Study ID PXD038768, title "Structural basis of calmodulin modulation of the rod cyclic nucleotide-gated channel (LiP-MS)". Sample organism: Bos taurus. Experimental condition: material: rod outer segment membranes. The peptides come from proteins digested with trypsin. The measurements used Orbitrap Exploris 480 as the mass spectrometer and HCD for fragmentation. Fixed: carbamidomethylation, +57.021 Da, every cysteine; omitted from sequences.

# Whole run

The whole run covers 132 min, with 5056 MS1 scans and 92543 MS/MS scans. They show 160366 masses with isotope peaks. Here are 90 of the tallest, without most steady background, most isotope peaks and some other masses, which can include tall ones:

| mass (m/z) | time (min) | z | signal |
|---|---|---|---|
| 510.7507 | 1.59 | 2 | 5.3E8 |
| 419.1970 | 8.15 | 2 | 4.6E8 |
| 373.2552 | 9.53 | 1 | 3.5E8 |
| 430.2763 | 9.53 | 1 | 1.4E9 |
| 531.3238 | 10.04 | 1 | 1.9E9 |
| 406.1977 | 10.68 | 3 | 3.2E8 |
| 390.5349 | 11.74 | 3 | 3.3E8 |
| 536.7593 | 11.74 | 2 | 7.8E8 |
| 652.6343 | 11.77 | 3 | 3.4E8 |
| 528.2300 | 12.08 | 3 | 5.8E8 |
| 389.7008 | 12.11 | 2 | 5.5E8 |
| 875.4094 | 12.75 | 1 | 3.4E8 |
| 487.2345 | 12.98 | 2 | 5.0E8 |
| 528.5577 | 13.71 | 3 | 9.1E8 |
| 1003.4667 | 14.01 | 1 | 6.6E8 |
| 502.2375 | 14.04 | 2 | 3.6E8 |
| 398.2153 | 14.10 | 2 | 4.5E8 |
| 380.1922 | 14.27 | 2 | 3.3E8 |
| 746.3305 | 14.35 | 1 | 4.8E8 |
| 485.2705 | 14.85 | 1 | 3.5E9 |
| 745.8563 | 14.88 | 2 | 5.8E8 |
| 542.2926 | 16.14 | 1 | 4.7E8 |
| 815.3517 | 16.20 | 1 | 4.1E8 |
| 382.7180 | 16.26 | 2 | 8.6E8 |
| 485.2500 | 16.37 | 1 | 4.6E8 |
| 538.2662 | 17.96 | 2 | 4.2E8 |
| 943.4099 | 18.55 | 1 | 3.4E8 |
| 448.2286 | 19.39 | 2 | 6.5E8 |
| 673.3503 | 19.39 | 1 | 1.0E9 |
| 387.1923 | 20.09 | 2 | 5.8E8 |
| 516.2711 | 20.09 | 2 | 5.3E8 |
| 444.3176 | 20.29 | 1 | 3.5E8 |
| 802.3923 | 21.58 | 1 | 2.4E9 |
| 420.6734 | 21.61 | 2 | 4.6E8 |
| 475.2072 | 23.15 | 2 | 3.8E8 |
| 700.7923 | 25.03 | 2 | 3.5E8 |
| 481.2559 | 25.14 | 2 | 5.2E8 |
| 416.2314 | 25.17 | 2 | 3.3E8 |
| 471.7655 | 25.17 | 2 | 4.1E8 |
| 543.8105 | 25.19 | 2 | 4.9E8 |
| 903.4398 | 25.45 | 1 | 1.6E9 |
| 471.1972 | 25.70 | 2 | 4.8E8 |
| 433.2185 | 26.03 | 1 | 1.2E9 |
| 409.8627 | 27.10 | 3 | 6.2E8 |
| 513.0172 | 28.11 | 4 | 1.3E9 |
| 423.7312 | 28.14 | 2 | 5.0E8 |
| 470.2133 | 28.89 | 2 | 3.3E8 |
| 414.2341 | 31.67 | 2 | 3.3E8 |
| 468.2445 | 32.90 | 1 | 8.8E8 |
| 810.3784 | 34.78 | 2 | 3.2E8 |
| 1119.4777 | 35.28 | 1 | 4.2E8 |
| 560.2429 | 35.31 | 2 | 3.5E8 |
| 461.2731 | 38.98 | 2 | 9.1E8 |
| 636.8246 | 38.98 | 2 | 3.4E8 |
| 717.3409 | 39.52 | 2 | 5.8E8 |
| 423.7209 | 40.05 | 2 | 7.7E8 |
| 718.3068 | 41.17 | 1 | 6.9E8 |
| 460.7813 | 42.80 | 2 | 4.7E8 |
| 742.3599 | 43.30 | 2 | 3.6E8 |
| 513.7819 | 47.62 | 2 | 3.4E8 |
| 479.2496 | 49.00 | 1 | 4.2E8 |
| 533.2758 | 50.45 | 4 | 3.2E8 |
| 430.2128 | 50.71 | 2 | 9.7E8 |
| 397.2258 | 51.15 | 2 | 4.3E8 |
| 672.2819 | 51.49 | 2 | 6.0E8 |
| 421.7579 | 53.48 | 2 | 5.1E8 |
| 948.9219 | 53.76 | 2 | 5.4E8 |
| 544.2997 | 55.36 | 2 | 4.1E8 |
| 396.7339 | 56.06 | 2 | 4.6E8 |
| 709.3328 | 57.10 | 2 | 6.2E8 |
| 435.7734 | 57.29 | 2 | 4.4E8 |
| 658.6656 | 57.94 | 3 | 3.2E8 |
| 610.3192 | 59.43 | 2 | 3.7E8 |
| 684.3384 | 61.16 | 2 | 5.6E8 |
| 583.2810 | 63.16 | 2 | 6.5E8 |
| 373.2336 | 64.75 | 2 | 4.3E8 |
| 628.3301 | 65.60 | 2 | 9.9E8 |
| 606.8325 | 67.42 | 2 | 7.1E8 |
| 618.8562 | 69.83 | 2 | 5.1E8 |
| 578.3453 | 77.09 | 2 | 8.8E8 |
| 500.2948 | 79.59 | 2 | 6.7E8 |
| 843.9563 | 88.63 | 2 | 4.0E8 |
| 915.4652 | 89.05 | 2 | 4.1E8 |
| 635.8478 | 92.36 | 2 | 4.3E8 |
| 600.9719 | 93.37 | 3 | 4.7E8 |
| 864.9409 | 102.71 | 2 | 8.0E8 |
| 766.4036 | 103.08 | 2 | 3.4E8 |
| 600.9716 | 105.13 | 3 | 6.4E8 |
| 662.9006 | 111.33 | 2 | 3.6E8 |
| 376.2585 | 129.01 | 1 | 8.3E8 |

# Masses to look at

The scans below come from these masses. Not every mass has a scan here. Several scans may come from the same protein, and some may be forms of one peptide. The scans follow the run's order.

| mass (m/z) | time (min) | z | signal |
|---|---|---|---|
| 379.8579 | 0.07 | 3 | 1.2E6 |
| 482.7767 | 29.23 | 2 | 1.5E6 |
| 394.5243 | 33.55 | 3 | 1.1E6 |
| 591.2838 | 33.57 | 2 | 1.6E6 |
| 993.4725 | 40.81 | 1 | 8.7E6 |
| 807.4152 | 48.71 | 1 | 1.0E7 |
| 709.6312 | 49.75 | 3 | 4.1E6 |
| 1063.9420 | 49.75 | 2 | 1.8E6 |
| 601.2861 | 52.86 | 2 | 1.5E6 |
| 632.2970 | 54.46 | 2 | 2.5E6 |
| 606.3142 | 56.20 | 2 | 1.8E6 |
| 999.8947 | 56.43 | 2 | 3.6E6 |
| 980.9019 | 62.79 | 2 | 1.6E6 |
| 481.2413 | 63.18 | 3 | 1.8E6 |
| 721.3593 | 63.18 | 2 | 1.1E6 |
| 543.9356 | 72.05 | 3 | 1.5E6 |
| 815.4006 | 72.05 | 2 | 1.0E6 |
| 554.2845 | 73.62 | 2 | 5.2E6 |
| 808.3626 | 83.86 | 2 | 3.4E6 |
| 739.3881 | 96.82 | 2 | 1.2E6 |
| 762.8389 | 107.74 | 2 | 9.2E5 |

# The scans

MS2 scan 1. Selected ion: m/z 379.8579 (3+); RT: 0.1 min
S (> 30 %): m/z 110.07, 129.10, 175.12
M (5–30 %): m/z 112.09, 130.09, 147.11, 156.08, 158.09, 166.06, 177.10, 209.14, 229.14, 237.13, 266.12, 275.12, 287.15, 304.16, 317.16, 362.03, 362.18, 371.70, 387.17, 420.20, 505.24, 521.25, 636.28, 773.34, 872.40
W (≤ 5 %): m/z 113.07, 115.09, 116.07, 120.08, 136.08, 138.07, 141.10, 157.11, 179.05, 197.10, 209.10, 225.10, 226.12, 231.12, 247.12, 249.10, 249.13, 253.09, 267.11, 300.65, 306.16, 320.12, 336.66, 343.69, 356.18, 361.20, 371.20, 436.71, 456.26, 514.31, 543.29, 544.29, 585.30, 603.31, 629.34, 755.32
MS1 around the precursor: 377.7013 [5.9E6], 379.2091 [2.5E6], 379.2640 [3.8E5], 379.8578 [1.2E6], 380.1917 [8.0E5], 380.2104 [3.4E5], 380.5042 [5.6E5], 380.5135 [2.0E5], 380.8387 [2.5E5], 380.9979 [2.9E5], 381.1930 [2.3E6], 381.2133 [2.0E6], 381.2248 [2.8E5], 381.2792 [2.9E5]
Interpretation: KHVHDTNMR (99%)
Fragment matches: [(175.12, "y_1"), (110.07, "immonium H"), (773.34, "y_6"), (209.14, "internal HV-CO"), (521.25, "y_4"), (237.13, "internal HV"), (636.28, "y_5"), (387.17, "y_6^2"), (158.09, "y_1-NH3"), (112.09, "immonium R-NH3"), (420.20, "y_3"), (505.24, "y_8^2"), (872.40, "y_7"), (436.71, "y_7^2"), (249.13, "b_2-NH3"), (306.16, "y_2"), (157.11, "y_1-H2O"), (225.10, "internal HD-CO"), (253.09, "internal HD"), (755.32, "y_6-H2O"), (300.65, "b_5-NH3^2")]

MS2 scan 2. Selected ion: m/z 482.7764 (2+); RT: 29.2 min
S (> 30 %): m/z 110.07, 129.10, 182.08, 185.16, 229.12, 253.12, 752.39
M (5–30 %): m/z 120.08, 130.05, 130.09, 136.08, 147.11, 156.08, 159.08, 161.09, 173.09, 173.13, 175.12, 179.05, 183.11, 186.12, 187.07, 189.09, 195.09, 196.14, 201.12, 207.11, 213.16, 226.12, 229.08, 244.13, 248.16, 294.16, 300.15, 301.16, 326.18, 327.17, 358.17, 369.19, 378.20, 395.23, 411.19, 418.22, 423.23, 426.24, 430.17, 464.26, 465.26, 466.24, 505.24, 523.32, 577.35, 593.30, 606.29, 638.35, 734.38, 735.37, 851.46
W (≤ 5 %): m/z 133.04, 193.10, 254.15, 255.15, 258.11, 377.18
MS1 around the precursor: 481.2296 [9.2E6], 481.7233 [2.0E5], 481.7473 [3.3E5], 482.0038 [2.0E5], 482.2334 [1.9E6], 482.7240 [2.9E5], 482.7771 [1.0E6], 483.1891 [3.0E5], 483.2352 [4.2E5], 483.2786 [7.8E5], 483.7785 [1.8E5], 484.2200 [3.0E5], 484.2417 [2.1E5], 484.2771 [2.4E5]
Interpretation: LVNDKFTK (99%)
Fragment matches: [(185.16, "a_2"), (752.39, "y_6"), (129.10, "y_1-H2O"), (147.11, "y_1"), (851.46, "y_7"), (130.09, "y_1-NH3"), (505.24, "internal NDKF"), (213.16, "b_2"), (120.08, "immonium F"), (395.23, "y_3"), (523.32, "y_4"), (638.35, "y_5"), (735.37, "y_6-NH3"), (426.24, "y_7^2"), (734.38, "y_6-H2O"), (378.20, "y_3-NH3"), (248.16, "y_2"), (358.17, "internal NDK")]

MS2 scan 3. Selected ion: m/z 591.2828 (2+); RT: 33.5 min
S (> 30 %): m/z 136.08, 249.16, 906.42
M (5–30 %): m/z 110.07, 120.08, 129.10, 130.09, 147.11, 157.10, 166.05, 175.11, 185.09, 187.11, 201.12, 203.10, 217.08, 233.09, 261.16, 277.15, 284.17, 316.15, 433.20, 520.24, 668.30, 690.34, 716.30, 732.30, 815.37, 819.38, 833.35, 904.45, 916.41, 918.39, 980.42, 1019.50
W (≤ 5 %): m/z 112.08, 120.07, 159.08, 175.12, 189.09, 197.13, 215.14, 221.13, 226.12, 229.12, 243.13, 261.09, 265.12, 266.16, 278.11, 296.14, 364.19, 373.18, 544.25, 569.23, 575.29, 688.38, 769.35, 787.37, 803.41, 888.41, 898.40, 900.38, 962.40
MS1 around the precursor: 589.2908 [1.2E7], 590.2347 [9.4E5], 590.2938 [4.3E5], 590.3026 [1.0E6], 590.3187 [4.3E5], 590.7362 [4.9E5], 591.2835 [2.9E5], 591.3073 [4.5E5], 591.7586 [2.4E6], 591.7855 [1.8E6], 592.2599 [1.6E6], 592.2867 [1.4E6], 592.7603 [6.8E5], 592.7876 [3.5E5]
Interpretation: YNTDLYQHK (90%)
Fragment matches: [(136.08, "immonium Y"), (130.09, "y_1-NH3"), (129.10, "y_1-H2O"), (520.24, "internal DLYQ"), (110.07, "immonium H"), (147.11, "y_1"), (284.17, "y_2"), (904.45, "y_7"), (278.11, "b_2"), (575.29, "y_4"), (266.16, "y_2-H2O"), (803.41, "y_6"), (261.09, "b_2-NH3"), (688.38, "y_5")]

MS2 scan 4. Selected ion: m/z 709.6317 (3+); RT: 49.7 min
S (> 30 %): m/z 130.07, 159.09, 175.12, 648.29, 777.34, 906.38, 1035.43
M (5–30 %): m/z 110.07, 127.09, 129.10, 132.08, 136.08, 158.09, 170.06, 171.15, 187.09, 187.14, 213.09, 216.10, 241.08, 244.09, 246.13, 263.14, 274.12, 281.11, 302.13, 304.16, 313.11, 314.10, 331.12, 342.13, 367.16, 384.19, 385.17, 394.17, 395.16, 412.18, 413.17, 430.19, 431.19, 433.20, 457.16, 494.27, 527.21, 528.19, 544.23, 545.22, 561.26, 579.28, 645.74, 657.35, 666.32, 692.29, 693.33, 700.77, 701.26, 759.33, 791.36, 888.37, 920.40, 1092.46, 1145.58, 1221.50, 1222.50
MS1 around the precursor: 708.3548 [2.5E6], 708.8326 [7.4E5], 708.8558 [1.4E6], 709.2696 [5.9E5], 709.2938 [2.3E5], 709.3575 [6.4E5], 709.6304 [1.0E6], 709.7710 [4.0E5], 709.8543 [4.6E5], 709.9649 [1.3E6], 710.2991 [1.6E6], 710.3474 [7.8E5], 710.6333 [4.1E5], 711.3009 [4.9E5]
Interpretation: KGTYEPDEDWEESQEER (99%)
Fragment matches: [(159.09, "immonium W"), (777.34, "y_6"), (1035.43, "b_9"), (648.29, "y_5"), (175.12, "y_1"), (906.38, "y_7"), (579.28, "b_5"), (561.26, "y_4"), (304.16, "y_2"), (1222.50, "b_10 iso1"), (433.20, "y_3"), (1221.50, "b_10"), (888.37, "y_7-H2O"), (457.16, "internal PDED"), (136.08, "immonium Y"), (759.33, "y_6-H2O"), (791.36, "b_7"), (920.40, "b_8"), (1092.46, "y_8"), (213.09, "internal PD"), (216.10, "internal SQ"), (544.23, "y_4-NH3"), (158.09, "y_1-NH3"), (342.13, "internal EPD")]

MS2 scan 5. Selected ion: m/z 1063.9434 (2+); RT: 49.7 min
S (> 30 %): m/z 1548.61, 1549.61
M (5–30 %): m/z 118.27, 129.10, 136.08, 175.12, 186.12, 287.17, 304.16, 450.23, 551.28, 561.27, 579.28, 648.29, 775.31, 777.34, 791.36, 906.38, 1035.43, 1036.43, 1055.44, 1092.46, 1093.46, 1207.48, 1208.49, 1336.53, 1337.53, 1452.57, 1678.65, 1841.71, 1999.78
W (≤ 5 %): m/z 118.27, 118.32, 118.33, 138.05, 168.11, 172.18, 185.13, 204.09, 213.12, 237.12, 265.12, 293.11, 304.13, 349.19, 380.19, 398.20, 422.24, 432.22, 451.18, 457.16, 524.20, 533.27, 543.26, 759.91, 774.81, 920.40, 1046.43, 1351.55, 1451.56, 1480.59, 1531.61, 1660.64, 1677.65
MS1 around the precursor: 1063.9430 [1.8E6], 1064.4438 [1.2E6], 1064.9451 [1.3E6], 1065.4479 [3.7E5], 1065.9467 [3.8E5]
The same neutral mass as scan 4, at another charge and at about the same time. Recurring here: scan 4's b_9, y_1, y_2, y_4, y_5, y_6, y_7 and y_8.
Interpretation: KGTYEPDEDWEESQEER (99%)
Fragment matches: [(1548.61, "y_12"), (1093.46, "y_8 iso1"), (1055.44, "p-NH3^2"), (579.28, "b_5"), (1092.46, "y_8"), (561.27, "y_4"), (175.12, "y_1"), (648.29, "y_5"), (777.34, "y_6"), (1336.53, "y_10"), (551.28, "a_5"), (304.16, "y_2"), (450.23, "b_4"), (1208.49, "y_9 iso1"), (1035.43, "b_9"), (775.31, "b_13-NH3^2"), (791.36, "b_7"), (287.17, "b_3"), (906.38, "y_7"), (136.08, "immonium Y"), (1207.48, "y_9"), (186.12, "b_2"), (422.24, "a_4"), (237.12, "internal TY-CO"), (265.12, "internal TY"), (1677.65, "y_13"), (774.81, "y_12^2"), (457.16, "internal PDED"), (293.11, "internal YE"), (451.18, "internal GTYE"), (432.22, "b_4-H2O"), (543.26, "y_4-H2O"), (168.11, "b_2-H2O"), (920.40, "b_8"), (1451.56, "y_11")]

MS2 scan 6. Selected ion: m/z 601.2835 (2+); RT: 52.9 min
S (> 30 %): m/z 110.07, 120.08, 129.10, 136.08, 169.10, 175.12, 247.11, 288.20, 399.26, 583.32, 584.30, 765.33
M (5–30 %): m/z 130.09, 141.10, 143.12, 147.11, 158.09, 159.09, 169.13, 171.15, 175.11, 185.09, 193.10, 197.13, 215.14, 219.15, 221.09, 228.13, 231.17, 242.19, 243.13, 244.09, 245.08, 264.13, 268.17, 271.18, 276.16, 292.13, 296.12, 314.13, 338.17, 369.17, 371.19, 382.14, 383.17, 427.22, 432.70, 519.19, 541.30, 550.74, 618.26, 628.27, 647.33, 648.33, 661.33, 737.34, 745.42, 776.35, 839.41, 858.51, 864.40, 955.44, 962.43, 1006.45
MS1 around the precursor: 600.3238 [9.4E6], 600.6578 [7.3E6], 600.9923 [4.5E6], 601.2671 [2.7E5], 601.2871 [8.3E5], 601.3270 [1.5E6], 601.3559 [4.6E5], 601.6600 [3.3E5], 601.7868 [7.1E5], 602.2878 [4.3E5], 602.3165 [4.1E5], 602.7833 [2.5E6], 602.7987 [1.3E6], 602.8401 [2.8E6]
Interpretation: VFHDEHVYGV (60%)
Fragment matches: [(136.08, "immonium Y"), (110.07, "immonium H"), (120.08, "immonium F"), (765.33, "b_6"), (383.17, "b_6^2"), (219.15, "a_2"), (737.34, "a_6"), (519.19, "internal HDEH"), (175.11, "y_2"), (382.14, "internal HDE"), (628.27, "b_5"), (864.40, "b_7"), (432.70, "b_7^2"), (338.17, "y_3")]

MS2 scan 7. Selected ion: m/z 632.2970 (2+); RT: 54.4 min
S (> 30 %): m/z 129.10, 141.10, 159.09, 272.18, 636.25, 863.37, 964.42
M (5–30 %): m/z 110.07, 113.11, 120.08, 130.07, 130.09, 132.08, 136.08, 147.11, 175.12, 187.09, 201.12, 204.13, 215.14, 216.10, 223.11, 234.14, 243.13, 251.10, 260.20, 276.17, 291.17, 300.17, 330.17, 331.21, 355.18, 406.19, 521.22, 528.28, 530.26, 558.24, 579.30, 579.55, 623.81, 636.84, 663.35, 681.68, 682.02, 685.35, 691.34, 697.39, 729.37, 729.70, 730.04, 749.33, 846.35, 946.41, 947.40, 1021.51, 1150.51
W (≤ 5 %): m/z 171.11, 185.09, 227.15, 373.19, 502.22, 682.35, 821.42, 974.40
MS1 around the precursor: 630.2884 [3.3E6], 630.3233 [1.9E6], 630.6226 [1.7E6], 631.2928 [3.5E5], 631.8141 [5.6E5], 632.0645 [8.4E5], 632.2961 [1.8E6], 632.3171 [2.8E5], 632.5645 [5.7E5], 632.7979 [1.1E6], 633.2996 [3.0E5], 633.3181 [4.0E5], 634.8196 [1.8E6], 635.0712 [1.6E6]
Interpretation: unknown

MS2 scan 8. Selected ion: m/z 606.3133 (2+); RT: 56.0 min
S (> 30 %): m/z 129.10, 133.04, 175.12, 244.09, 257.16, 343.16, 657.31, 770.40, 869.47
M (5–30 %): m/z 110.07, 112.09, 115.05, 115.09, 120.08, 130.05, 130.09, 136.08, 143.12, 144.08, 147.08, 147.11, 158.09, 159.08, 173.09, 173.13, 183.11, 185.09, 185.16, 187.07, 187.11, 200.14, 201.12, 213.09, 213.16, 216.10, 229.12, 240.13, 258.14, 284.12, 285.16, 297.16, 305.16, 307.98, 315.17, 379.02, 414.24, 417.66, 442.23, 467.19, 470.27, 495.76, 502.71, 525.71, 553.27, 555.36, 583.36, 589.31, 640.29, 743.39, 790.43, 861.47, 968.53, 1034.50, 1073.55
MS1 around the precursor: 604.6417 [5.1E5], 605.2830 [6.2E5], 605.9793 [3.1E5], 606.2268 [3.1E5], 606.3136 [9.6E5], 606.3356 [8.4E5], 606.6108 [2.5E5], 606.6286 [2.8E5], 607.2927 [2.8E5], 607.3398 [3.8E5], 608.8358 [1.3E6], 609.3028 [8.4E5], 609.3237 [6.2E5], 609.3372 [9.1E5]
Interpretation: GGEVVIPCQPR (99%)
Fragment matches: [(657.31, "y_5"), (175.12, "y_1"), (770.40, "y_6"), (244.09, "b_3"), (869.47, "y_7"), (343.16, "b_4"), (133.04, "immonium C(cam)"), (115.05, "b_2"), (315.17, "a_4"), (442.23, "b_5"), (414.24, "a_5"), (158.09, "y_1-NH3"), (640.29, "y_5-NH3"), (112.09, "immonium R-NH3"), (216.10, "a_3"), (968.53, "y_8")]

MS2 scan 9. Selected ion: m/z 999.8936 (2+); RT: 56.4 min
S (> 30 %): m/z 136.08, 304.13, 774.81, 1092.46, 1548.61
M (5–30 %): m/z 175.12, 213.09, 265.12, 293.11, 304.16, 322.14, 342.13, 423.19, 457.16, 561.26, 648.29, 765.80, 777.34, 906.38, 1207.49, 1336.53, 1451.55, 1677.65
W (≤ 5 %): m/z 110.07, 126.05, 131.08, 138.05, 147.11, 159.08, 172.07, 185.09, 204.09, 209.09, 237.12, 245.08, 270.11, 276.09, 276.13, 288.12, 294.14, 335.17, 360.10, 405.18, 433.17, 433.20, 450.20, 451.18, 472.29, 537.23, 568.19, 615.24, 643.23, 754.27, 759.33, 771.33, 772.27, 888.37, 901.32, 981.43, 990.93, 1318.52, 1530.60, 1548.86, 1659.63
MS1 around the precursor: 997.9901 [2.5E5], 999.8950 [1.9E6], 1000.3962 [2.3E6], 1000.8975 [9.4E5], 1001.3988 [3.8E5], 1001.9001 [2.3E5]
Relative to scan 5, this peptide measures about 128.10 Da lighter. Recurring here: that scan's y_7, y_8, y_9, y_10, y_11, y_12, y_12^2 and y_13. Moved by the same mass: scan 5's b_3 to 159.08 (b_2 here), b_4 to 322.14 (b_3 here), b_5 to 451.18 (b_4 here).
Interpretation: GTYEPDEDWEESQEER (99%)
Fragment matches: [(1548.61, "y_12"), (136.08, "immonium Y"), (304.13, "b_3-H2O"), (774.81, "y_12^2"), (1092.46, "y_8"), (906.38, "y_7"), (1207.49, "y_9"), (777.34, "y_6"), (293.11, "internal YE"), (648.29, "y_5"), (1336.53, "y_10"), (457.16, "internal PDED"), (1451.55, "y_11"), (213.09, "internal PD"), (175.12, "y_1"), (322.14, "b_3"), (342.13, "internal EPD"), (265.12, "internal TY"), (304.16, "y_2"), (423.19, "a_4"), (765.80, "y_12-H2O^2"), (1677.65, "y_13"), (561.26, "y_4"), (451.18, "b_4"), (433.17, "b_4-H2O"), (1659.63, "y_13-H2O"), (433.20, "y_3"), (1530.60, "y_12-H2O"), (159.08, "b_2"), (1318.52, "y_10-H2O"), (888.37, "y_7-H2O"), (185.09, "internal PD-CO"), (643.23, "internal PDEDW"), (237.12, "internal TY-CO"), (360.10, "internal DED"), (245.08, "internal DE"), (759.33, "y_6-H2O"), (294.14, "a_3"), (131.08, "a_2")]

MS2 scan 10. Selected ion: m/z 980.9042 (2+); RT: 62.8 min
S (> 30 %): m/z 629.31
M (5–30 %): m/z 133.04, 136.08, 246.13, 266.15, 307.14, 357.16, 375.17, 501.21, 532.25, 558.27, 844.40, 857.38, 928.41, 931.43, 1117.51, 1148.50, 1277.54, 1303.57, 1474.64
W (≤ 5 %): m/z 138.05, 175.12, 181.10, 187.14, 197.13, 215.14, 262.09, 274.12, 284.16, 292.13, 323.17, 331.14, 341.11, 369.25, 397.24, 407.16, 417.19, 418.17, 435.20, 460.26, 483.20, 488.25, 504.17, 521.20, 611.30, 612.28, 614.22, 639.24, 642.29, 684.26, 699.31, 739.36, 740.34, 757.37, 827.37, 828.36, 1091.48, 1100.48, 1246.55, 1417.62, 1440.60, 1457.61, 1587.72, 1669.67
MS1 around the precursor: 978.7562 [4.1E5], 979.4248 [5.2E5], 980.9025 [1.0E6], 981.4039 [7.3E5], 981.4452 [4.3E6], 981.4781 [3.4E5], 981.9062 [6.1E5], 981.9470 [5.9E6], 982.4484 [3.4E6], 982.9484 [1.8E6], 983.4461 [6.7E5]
Interpretation: YQDNYEGYAPSDGYYR (99%)
Fragment matches: [(857.38, "y_7"), (136.08, "immonium Y"), (1148.50, "y_10"), (558.27, "y_4"), (928.41, "y_8"), (1277.54, "y_11"), (292.13, "b_2"), (274.12, "b_2-H2O"), (1440.60, "y_12"), (1669.67, "y_14"), (1091.48, "y_9"), (175.12, "y_1"), (407.16, "b_3"), (504.17, "b_4-NH3"), (521.20, "b_4"), (684.26, "b_5")]
Probably mixed in: LTCIGNGEWSSQPPQCK, charge 2, m/z 981.45; its peaks: b_2 215.14, y_2 307.14, b_3 375.17, y_3 435.20, b_4 488.25, y_4 532.25, y_5 629.31, y_6 757.37, y_7 844.40, y_8 931.43, y_9 1117.51, y_10 1246.55, y_11 1303.57, y_12 1417.62, y_13 1474.64, y_14 1587.72

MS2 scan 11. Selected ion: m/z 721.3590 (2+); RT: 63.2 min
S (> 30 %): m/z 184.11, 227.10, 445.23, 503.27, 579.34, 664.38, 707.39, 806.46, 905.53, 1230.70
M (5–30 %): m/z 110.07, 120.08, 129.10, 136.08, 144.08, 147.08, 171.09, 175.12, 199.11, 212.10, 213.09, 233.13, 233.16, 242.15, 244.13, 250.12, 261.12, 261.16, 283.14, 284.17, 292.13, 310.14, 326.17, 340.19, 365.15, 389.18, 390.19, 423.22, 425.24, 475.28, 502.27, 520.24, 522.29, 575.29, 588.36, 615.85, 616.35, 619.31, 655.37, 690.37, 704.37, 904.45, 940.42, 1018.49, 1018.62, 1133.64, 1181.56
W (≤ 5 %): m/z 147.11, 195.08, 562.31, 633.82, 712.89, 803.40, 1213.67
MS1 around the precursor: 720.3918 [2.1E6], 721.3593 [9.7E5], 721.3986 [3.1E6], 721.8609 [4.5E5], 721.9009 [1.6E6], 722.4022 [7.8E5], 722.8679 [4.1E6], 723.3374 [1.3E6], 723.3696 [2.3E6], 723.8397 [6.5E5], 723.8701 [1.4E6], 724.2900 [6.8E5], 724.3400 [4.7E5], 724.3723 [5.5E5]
Against scan 3, this peptide measures about 260.15 Da heavier. Recurring here: scan 3's y_1, y_2, y_4, y_6 and y_7.
Interpretation: IFYNTDLYQHK (90%)
Fragment matches: [(120.08, "immonium F"), (233.16, "a_2"), (136.08, "immonium Y"), (1181.56, "y_9"), (261.16, "b_2"), (1018.49, "y_8"), (110.07, "immonium H"), (129.10, "y_1-H2O"), (284.17, "y_2"), (575.29, "y_4"), (904.45, "y_7"), (147.11, "y_1"), (803.40, "y_6")]

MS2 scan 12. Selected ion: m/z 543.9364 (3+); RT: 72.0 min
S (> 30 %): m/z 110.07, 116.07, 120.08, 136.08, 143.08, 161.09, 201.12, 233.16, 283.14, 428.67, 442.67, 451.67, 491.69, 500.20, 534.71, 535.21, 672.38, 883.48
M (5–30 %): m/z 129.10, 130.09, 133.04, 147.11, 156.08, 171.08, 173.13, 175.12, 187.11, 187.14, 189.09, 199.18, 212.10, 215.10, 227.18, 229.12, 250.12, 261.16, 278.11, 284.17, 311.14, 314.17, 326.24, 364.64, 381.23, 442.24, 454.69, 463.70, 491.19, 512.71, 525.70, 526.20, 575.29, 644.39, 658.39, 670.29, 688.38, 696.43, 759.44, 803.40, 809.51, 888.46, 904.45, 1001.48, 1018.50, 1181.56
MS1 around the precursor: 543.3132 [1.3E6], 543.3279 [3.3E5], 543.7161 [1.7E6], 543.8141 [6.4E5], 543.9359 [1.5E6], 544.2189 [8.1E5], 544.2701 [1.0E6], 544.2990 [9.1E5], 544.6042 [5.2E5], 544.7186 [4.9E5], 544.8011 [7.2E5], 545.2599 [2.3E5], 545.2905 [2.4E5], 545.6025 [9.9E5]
Relative to scan 11, the neutral mass is about 188.08 Da heavier. Shared peaks include that scan's y_1, y_2, y_4, y_6, y_7, y_8 and y_9.
Interpretation: STIFYNTDLYQHK (99%)
Fragment matches: [(120.08, "immonium F"), (136.08, "immonium Y"), (161.09, "a_2"), (110.07, "immonium H"), (189.09, "b_2"), (1018.50, "y_8"), (904.45, "y_7"), (129.10, "y_1-H2O"), (284.17, "y_2"), (575.29, "y_4"), (688.38, "y_5"), (1181.56, "y_9"), (803.40, "y_6"), (147.11, "y_1"), (171.08, "b_2-H2O"), (1001.48, "y_8-NH3"), (130.09, "y_1-NH3")]

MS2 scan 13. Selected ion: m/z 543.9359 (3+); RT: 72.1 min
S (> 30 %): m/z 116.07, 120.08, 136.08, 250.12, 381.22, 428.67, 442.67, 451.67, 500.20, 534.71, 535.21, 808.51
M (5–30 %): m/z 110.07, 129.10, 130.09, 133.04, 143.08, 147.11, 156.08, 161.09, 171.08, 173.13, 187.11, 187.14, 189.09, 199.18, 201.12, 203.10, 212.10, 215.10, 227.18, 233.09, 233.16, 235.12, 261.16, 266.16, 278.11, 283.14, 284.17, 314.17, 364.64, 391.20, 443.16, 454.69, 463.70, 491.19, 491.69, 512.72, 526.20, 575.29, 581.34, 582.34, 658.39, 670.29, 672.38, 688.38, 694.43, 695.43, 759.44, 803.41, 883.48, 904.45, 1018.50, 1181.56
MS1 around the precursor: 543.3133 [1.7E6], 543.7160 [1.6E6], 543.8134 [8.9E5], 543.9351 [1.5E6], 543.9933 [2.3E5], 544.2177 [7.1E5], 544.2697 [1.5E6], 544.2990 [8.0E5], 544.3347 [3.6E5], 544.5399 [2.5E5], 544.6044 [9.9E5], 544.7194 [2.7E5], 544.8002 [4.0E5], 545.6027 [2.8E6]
The same precursor as scan 12 and at about the same time. Recurring here: that scan's y_1, y_2, y_4, y_5, y_6, y_7, y_8 and y_9.
Interpretation: STIFYNTDLYQHK (99%)
Fragment matches: [(136.08, "immonium Y"), (120.08, "immonium F"), (110.07, "immonium H"), (161.09, "a_2"), (1018.50, "y_8"), (189.09, "b_2"), (129.10, "y_1-H2O"), (904.45, "y_7"), (284.17, "y_2"), (147.11, "y_1"), (803.41, "y_6"), (575.29, "y_4"), (688.38, "y_5"), (1181.56, "y_9"), (171.08, "b_2-H2O"), (130.09, "y_1-NH3"), (266.16, "y_2-H2O")]

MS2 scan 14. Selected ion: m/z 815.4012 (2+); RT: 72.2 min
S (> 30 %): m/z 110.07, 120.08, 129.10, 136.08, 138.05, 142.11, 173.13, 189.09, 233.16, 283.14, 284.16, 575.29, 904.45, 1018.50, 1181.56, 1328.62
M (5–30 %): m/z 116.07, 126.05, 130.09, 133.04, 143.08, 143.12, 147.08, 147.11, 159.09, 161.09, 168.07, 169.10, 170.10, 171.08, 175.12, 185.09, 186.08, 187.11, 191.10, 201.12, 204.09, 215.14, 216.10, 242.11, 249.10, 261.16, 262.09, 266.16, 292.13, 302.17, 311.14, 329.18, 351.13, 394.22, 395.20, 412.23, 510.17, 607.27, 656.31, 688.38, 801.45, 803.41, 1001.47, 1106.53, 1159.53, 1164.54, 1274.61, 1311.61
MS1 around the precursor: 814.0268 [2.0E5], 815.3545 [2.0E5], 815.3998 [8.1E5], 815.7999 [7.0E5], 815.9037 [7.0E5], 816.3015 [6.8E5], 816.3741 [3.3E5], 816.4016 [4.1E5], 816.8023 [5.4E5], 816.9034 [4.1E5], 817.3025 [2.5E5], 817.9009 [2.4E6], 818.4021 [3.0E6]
The same neutral mass as scan 12, at another charge and at about the same time. Shared peaks include scan 12's b_2, y_1, y_4, y_5, y_6, y_7, y_8 and y_9.
Interpretation: STIFYNTDLYQHK (99%)
Fragment matches: [(136.08, "immonium Y"), (284.16, "b_3-H2O"), (120.08, "immonium F"), (1181.56, "y_9"), (1018.50, "y_8"), (1328.62, "y_10"), (110.07, "immonium H"), (189.09, "b_2"), (129.10, "y_1-H2O"), (283.14, "internal FY-CO"), (904.45, "y_7"), (575.29, "y_4"), (233.16, "internal IF-CO"), (302.17, "b_3"), (688.38, "y_5"), (171.08, "b_2-H2O"), (147.11, "y_1"), (1001.47, "y_8-NH3"), (161.09, "a_2"), (803.41, "y_6"), (261.16, "internal IF"), (394.22, "y_3-H2O"), (412.23, "y_3"), (266.16, "y_2-H2O"), (395.20, "y_3-NH3"), (216.10, "internal NT"), (130.09, "y_1-NH3"), (311.14, "internal FY"), (215.14, "internal TI"), (656.31, "y_10-NH3^2"), (292.13, "internal YQ"), (1311.61, "y_10-NH3")]

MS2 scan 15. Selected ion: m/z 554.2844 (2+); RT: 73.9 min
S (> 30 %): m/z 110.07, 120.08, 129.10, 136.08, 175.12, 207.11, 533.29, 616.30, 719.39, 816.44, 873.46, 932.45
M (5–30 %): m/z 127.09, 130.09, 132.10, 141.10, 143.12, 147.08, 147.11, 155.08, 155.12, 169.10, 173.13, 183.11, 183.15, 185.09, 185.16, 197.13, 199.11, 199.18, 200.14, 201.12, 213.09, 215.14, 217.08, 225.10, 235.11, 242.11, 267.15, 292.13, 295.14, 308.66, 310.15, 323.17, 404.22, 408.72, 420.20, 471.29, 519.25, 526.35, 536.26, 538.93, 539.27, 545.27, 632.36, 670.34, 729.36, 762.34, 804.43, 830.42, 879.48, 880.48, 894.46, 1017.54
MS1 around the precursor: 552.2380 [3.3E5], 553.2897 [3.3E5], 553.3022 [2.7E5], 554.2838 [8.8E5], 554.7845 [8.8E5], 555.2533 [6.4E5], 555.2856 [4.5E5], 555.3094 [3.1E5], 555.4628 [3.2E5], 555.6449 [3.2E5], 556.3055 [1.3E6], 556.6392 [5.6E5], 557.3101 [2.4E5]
Interpretation: SFGPSVIMNR (99%)
Fragment matches: [(207.11, "a_2"), (873.46, "y_8"), (120.08, "immonium F"), (533.29, "y_4"), (175.12, "y_1"), (719.39, "y_6"), (816.44, "y_7"), (632.36, "y_5"), (408.72, "y_7^2"), (420.20, "y_3"), (127.09, "internal GP-CO"), (155.08, "internal GP"), (235.11, "b_2"), (185.09, "internal PS"), (242.11, "internal GPS"), (292.13, "b_3")]

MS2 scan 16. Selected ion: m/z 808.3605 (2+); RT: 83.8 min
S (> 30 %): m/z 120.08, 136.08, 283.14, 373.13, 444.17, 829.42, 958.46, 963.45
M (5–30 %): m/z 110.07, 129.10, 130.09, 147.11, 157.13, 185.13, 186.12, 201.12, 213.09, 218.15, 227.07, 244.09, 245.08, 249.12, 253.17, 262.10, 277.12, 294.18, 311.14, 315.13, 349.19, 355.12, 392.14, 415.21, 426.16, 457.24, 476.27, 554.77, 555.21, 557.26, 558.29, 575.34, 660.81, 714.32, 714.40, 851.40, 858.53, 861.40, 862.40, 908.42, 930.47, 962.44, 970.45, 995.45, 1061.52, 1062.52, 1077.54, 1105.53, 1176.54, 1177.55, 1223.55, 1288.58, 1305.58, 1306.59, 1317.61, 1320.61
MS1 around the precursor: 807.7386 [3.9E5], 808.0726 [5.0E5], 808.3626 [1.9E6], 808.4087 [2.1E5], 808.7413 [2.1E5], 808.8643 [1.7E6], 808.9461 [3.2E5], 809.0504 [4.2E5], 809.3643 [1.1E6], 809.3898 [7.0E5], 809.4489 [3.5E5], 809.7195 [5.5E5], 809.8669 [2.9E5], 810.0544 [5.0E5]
Interpretation: YFEDVTSTDTYFK (99%)
Fragment matches: [(120.08, "immonium F"), (136.08, "immonium Y"), (283.14, "a_2"), (129.10, "y_1-H2O"), (311.14, "b_2"), (962.44, "y_8"), (147.11, "y_1"), (392.14, "internal FED"), (862.40, "y_7 iso1"), (861.40, "y_7"), (294.18, "y_2"), (558.29, "y_4"), (130.09, "y_1-NH3"), (1176.54, "y_10"), (457.24, "y_3"), (1305.58, "y_11"), (1061.52, "y_9"), (555.21, "b_4")]

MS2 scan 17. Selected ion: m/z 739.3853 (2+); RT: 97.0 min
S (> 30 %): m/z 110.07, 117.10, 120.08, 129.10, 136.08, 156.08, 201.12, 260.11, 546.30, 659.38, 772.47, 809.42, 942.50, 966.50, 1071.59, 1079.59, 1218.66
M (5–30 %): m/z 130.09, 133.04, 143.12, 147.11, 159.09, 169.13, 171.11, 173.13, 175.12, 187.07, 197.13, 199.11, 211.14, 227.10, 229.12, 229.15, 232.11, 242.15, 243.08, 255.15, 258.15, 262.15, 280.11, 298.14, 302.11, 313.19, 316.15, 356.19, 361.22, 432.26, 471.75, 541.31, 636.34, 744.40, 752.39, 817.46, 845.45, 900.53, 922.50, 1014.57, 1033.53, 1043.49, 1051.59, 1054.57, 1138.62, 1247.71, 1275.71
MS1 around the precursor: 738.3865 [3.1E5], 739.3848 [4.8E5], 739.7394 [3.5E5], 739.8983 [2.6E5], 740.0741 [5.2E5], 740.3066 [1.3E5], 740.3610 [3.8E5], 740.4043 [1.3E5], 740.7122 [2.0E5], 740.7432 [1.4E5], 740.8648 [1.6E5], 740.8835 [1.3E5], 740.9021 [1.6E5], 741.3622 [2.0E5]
Interpretation: VCFGNQLLNAVSR (99%)
Fragment matches: [(1218.66, "y_11"), (120.08, "immonium F"), (1071.59, "y_10"), (260.11, "b_2"), (659.38, "y_6"), (772.47, "y_7"), (546.30, "y_5"), (175.12, "y_1"), (900.53, "y_8"), (1014.57, "y_9"), (262.15, "y_2"), (232.11, "a_2"), (356.19, "internal NQL"), (258.15, "internal AVS"), (133.04, "immonium C(cam)"), (1054.57, "y_10-NH3"), (432.26, "y_4"), (361.22, "y_3")]

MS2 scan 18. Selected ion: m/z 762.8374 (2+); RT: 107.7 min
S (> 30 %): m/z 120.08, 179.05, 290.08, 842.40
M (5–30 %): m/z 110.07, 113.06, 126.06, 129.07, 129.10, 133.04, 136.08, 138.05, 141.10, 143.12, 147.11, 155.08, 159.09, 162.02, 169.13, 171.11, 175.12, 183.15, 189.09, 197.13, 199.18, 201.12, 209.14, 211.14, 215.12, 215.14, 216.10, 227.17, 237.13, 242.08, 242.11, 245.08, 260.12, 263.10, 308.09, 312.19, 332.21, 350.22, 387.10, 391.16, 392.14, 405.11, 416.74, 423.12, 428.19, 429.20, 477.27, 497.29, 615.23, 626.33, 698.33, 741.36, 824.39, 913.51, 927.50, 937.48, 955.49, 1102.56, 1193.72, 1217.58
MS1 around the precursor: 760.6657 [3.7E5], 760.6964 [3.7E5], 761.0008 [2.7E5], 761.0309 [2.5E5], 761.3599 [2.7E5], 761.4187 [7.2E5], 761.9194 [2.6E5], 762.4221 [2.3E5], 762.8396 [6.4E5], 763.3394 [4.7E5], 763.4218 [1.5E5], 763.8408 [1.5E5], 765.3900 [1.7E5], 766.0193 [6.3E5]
Interpretation: HVLFEDTLFDEC (99%)
Fragment matches: [(179.05, "y_1"), (120.08, "immonium F"), (290.08, "y_2-H2O"), (842.40, "b_7"), (237.13, "b_2"), (110.07, "immonium H"), (824.39, "b_7-H2O"), (955.49, "b_8"), (133.04, "immonium C(cam)"), (741.36, "b_6"), (209.14, "a_2"), (350.22, "b_3"), (263.10, "internal FD"), (332.21, "b_3-H2O"), (937.48, "b_8-H2O"), (626.33, "b_5"), (1217.58, "b_10"), (245.08, "internal ED"), (308.09, "y_2"), (392.14, "internal FED"), (497.29, "b_4"), (927.50, "a_8"), (423.12, "y_3"), (215.14, "internal TL"), (1102.56, "b_9"), (197.13, "internal TL-H2O"), (405.11, "y_3-H2O")]

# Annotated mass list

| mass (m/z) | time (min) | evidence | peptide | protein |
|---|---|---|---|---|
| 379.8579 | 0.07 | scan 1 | KHVHDTNMR | SV2B |
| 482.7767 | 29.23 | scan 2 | LVNDKFTK | SV2B |
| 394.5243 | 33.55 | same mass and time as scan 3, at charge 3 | YNTDLYQHK | SV2B |
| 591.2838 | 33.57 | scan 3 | YNTDLYQHK | SV2B |
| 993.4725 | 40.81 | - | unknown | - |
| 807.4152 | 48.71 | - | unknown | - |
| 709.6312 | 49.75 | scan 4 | KGTYEPDEDWEESQEER | AQP5 |
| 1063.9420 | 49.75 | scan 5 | KGTYEPDEDWEESQEER | AQP5 |
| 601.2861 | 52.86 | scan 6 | VFHDEHVYGV (uncertain) | SV2B, if the peptide is right |
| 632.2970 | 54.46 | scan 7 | unknown | - |
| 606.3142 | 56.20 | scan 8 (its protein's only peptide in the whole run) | GGEVVIPCQPR | CNTN2 (rests on one peptide) |
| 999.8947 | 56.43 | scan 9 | GTYEPDEDWEESQEER | AQP5 |
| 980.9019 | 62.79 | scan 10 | YQDNYEGYAPSDGYYR | SV2B |
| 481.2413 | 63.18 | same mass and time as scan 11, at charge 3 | IFYNTDLYQHK | SV2B |
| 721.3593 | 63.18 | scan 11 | IFYNTDLYQHK | SV2B |
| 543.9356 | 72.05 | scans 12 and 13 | STIFYNTDLYQHK | SV2B |
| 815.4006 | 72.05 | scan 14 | STIFYNTDLYQHK | SV2B |
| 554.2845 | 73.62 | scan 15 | SFGPSVIMNR | AQP5 |
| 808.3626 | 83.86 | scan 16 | YFEDVTSTDTYFK | SV2B |
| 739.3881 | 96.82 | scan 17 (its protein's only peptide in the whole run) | VCFGNQLLNAVSR | MGLL (rests on one peptide) |
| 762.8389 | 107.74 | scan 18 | HVLFEDTLFDEC | SV2B |

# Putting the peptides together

- Scans 1, 2, 3, 10, 11, 12, 13, 14, 16 and 18: 8 peptides of Synaptic vesicle glycoprotein 2B (SV2B, A0A3Q1MJD3). These scans cover residues 6-21, 318-326, 454-461, 466-490 and 496-508 of its 697 residues. Scan 6 may belong here too.
- Scans 4, 5, 9 and 15: 3 peptides of Aquaporin-5 (AQP5, F1N5Z0). These scans cover residues 313-322 and 364-380 of its 389 residues.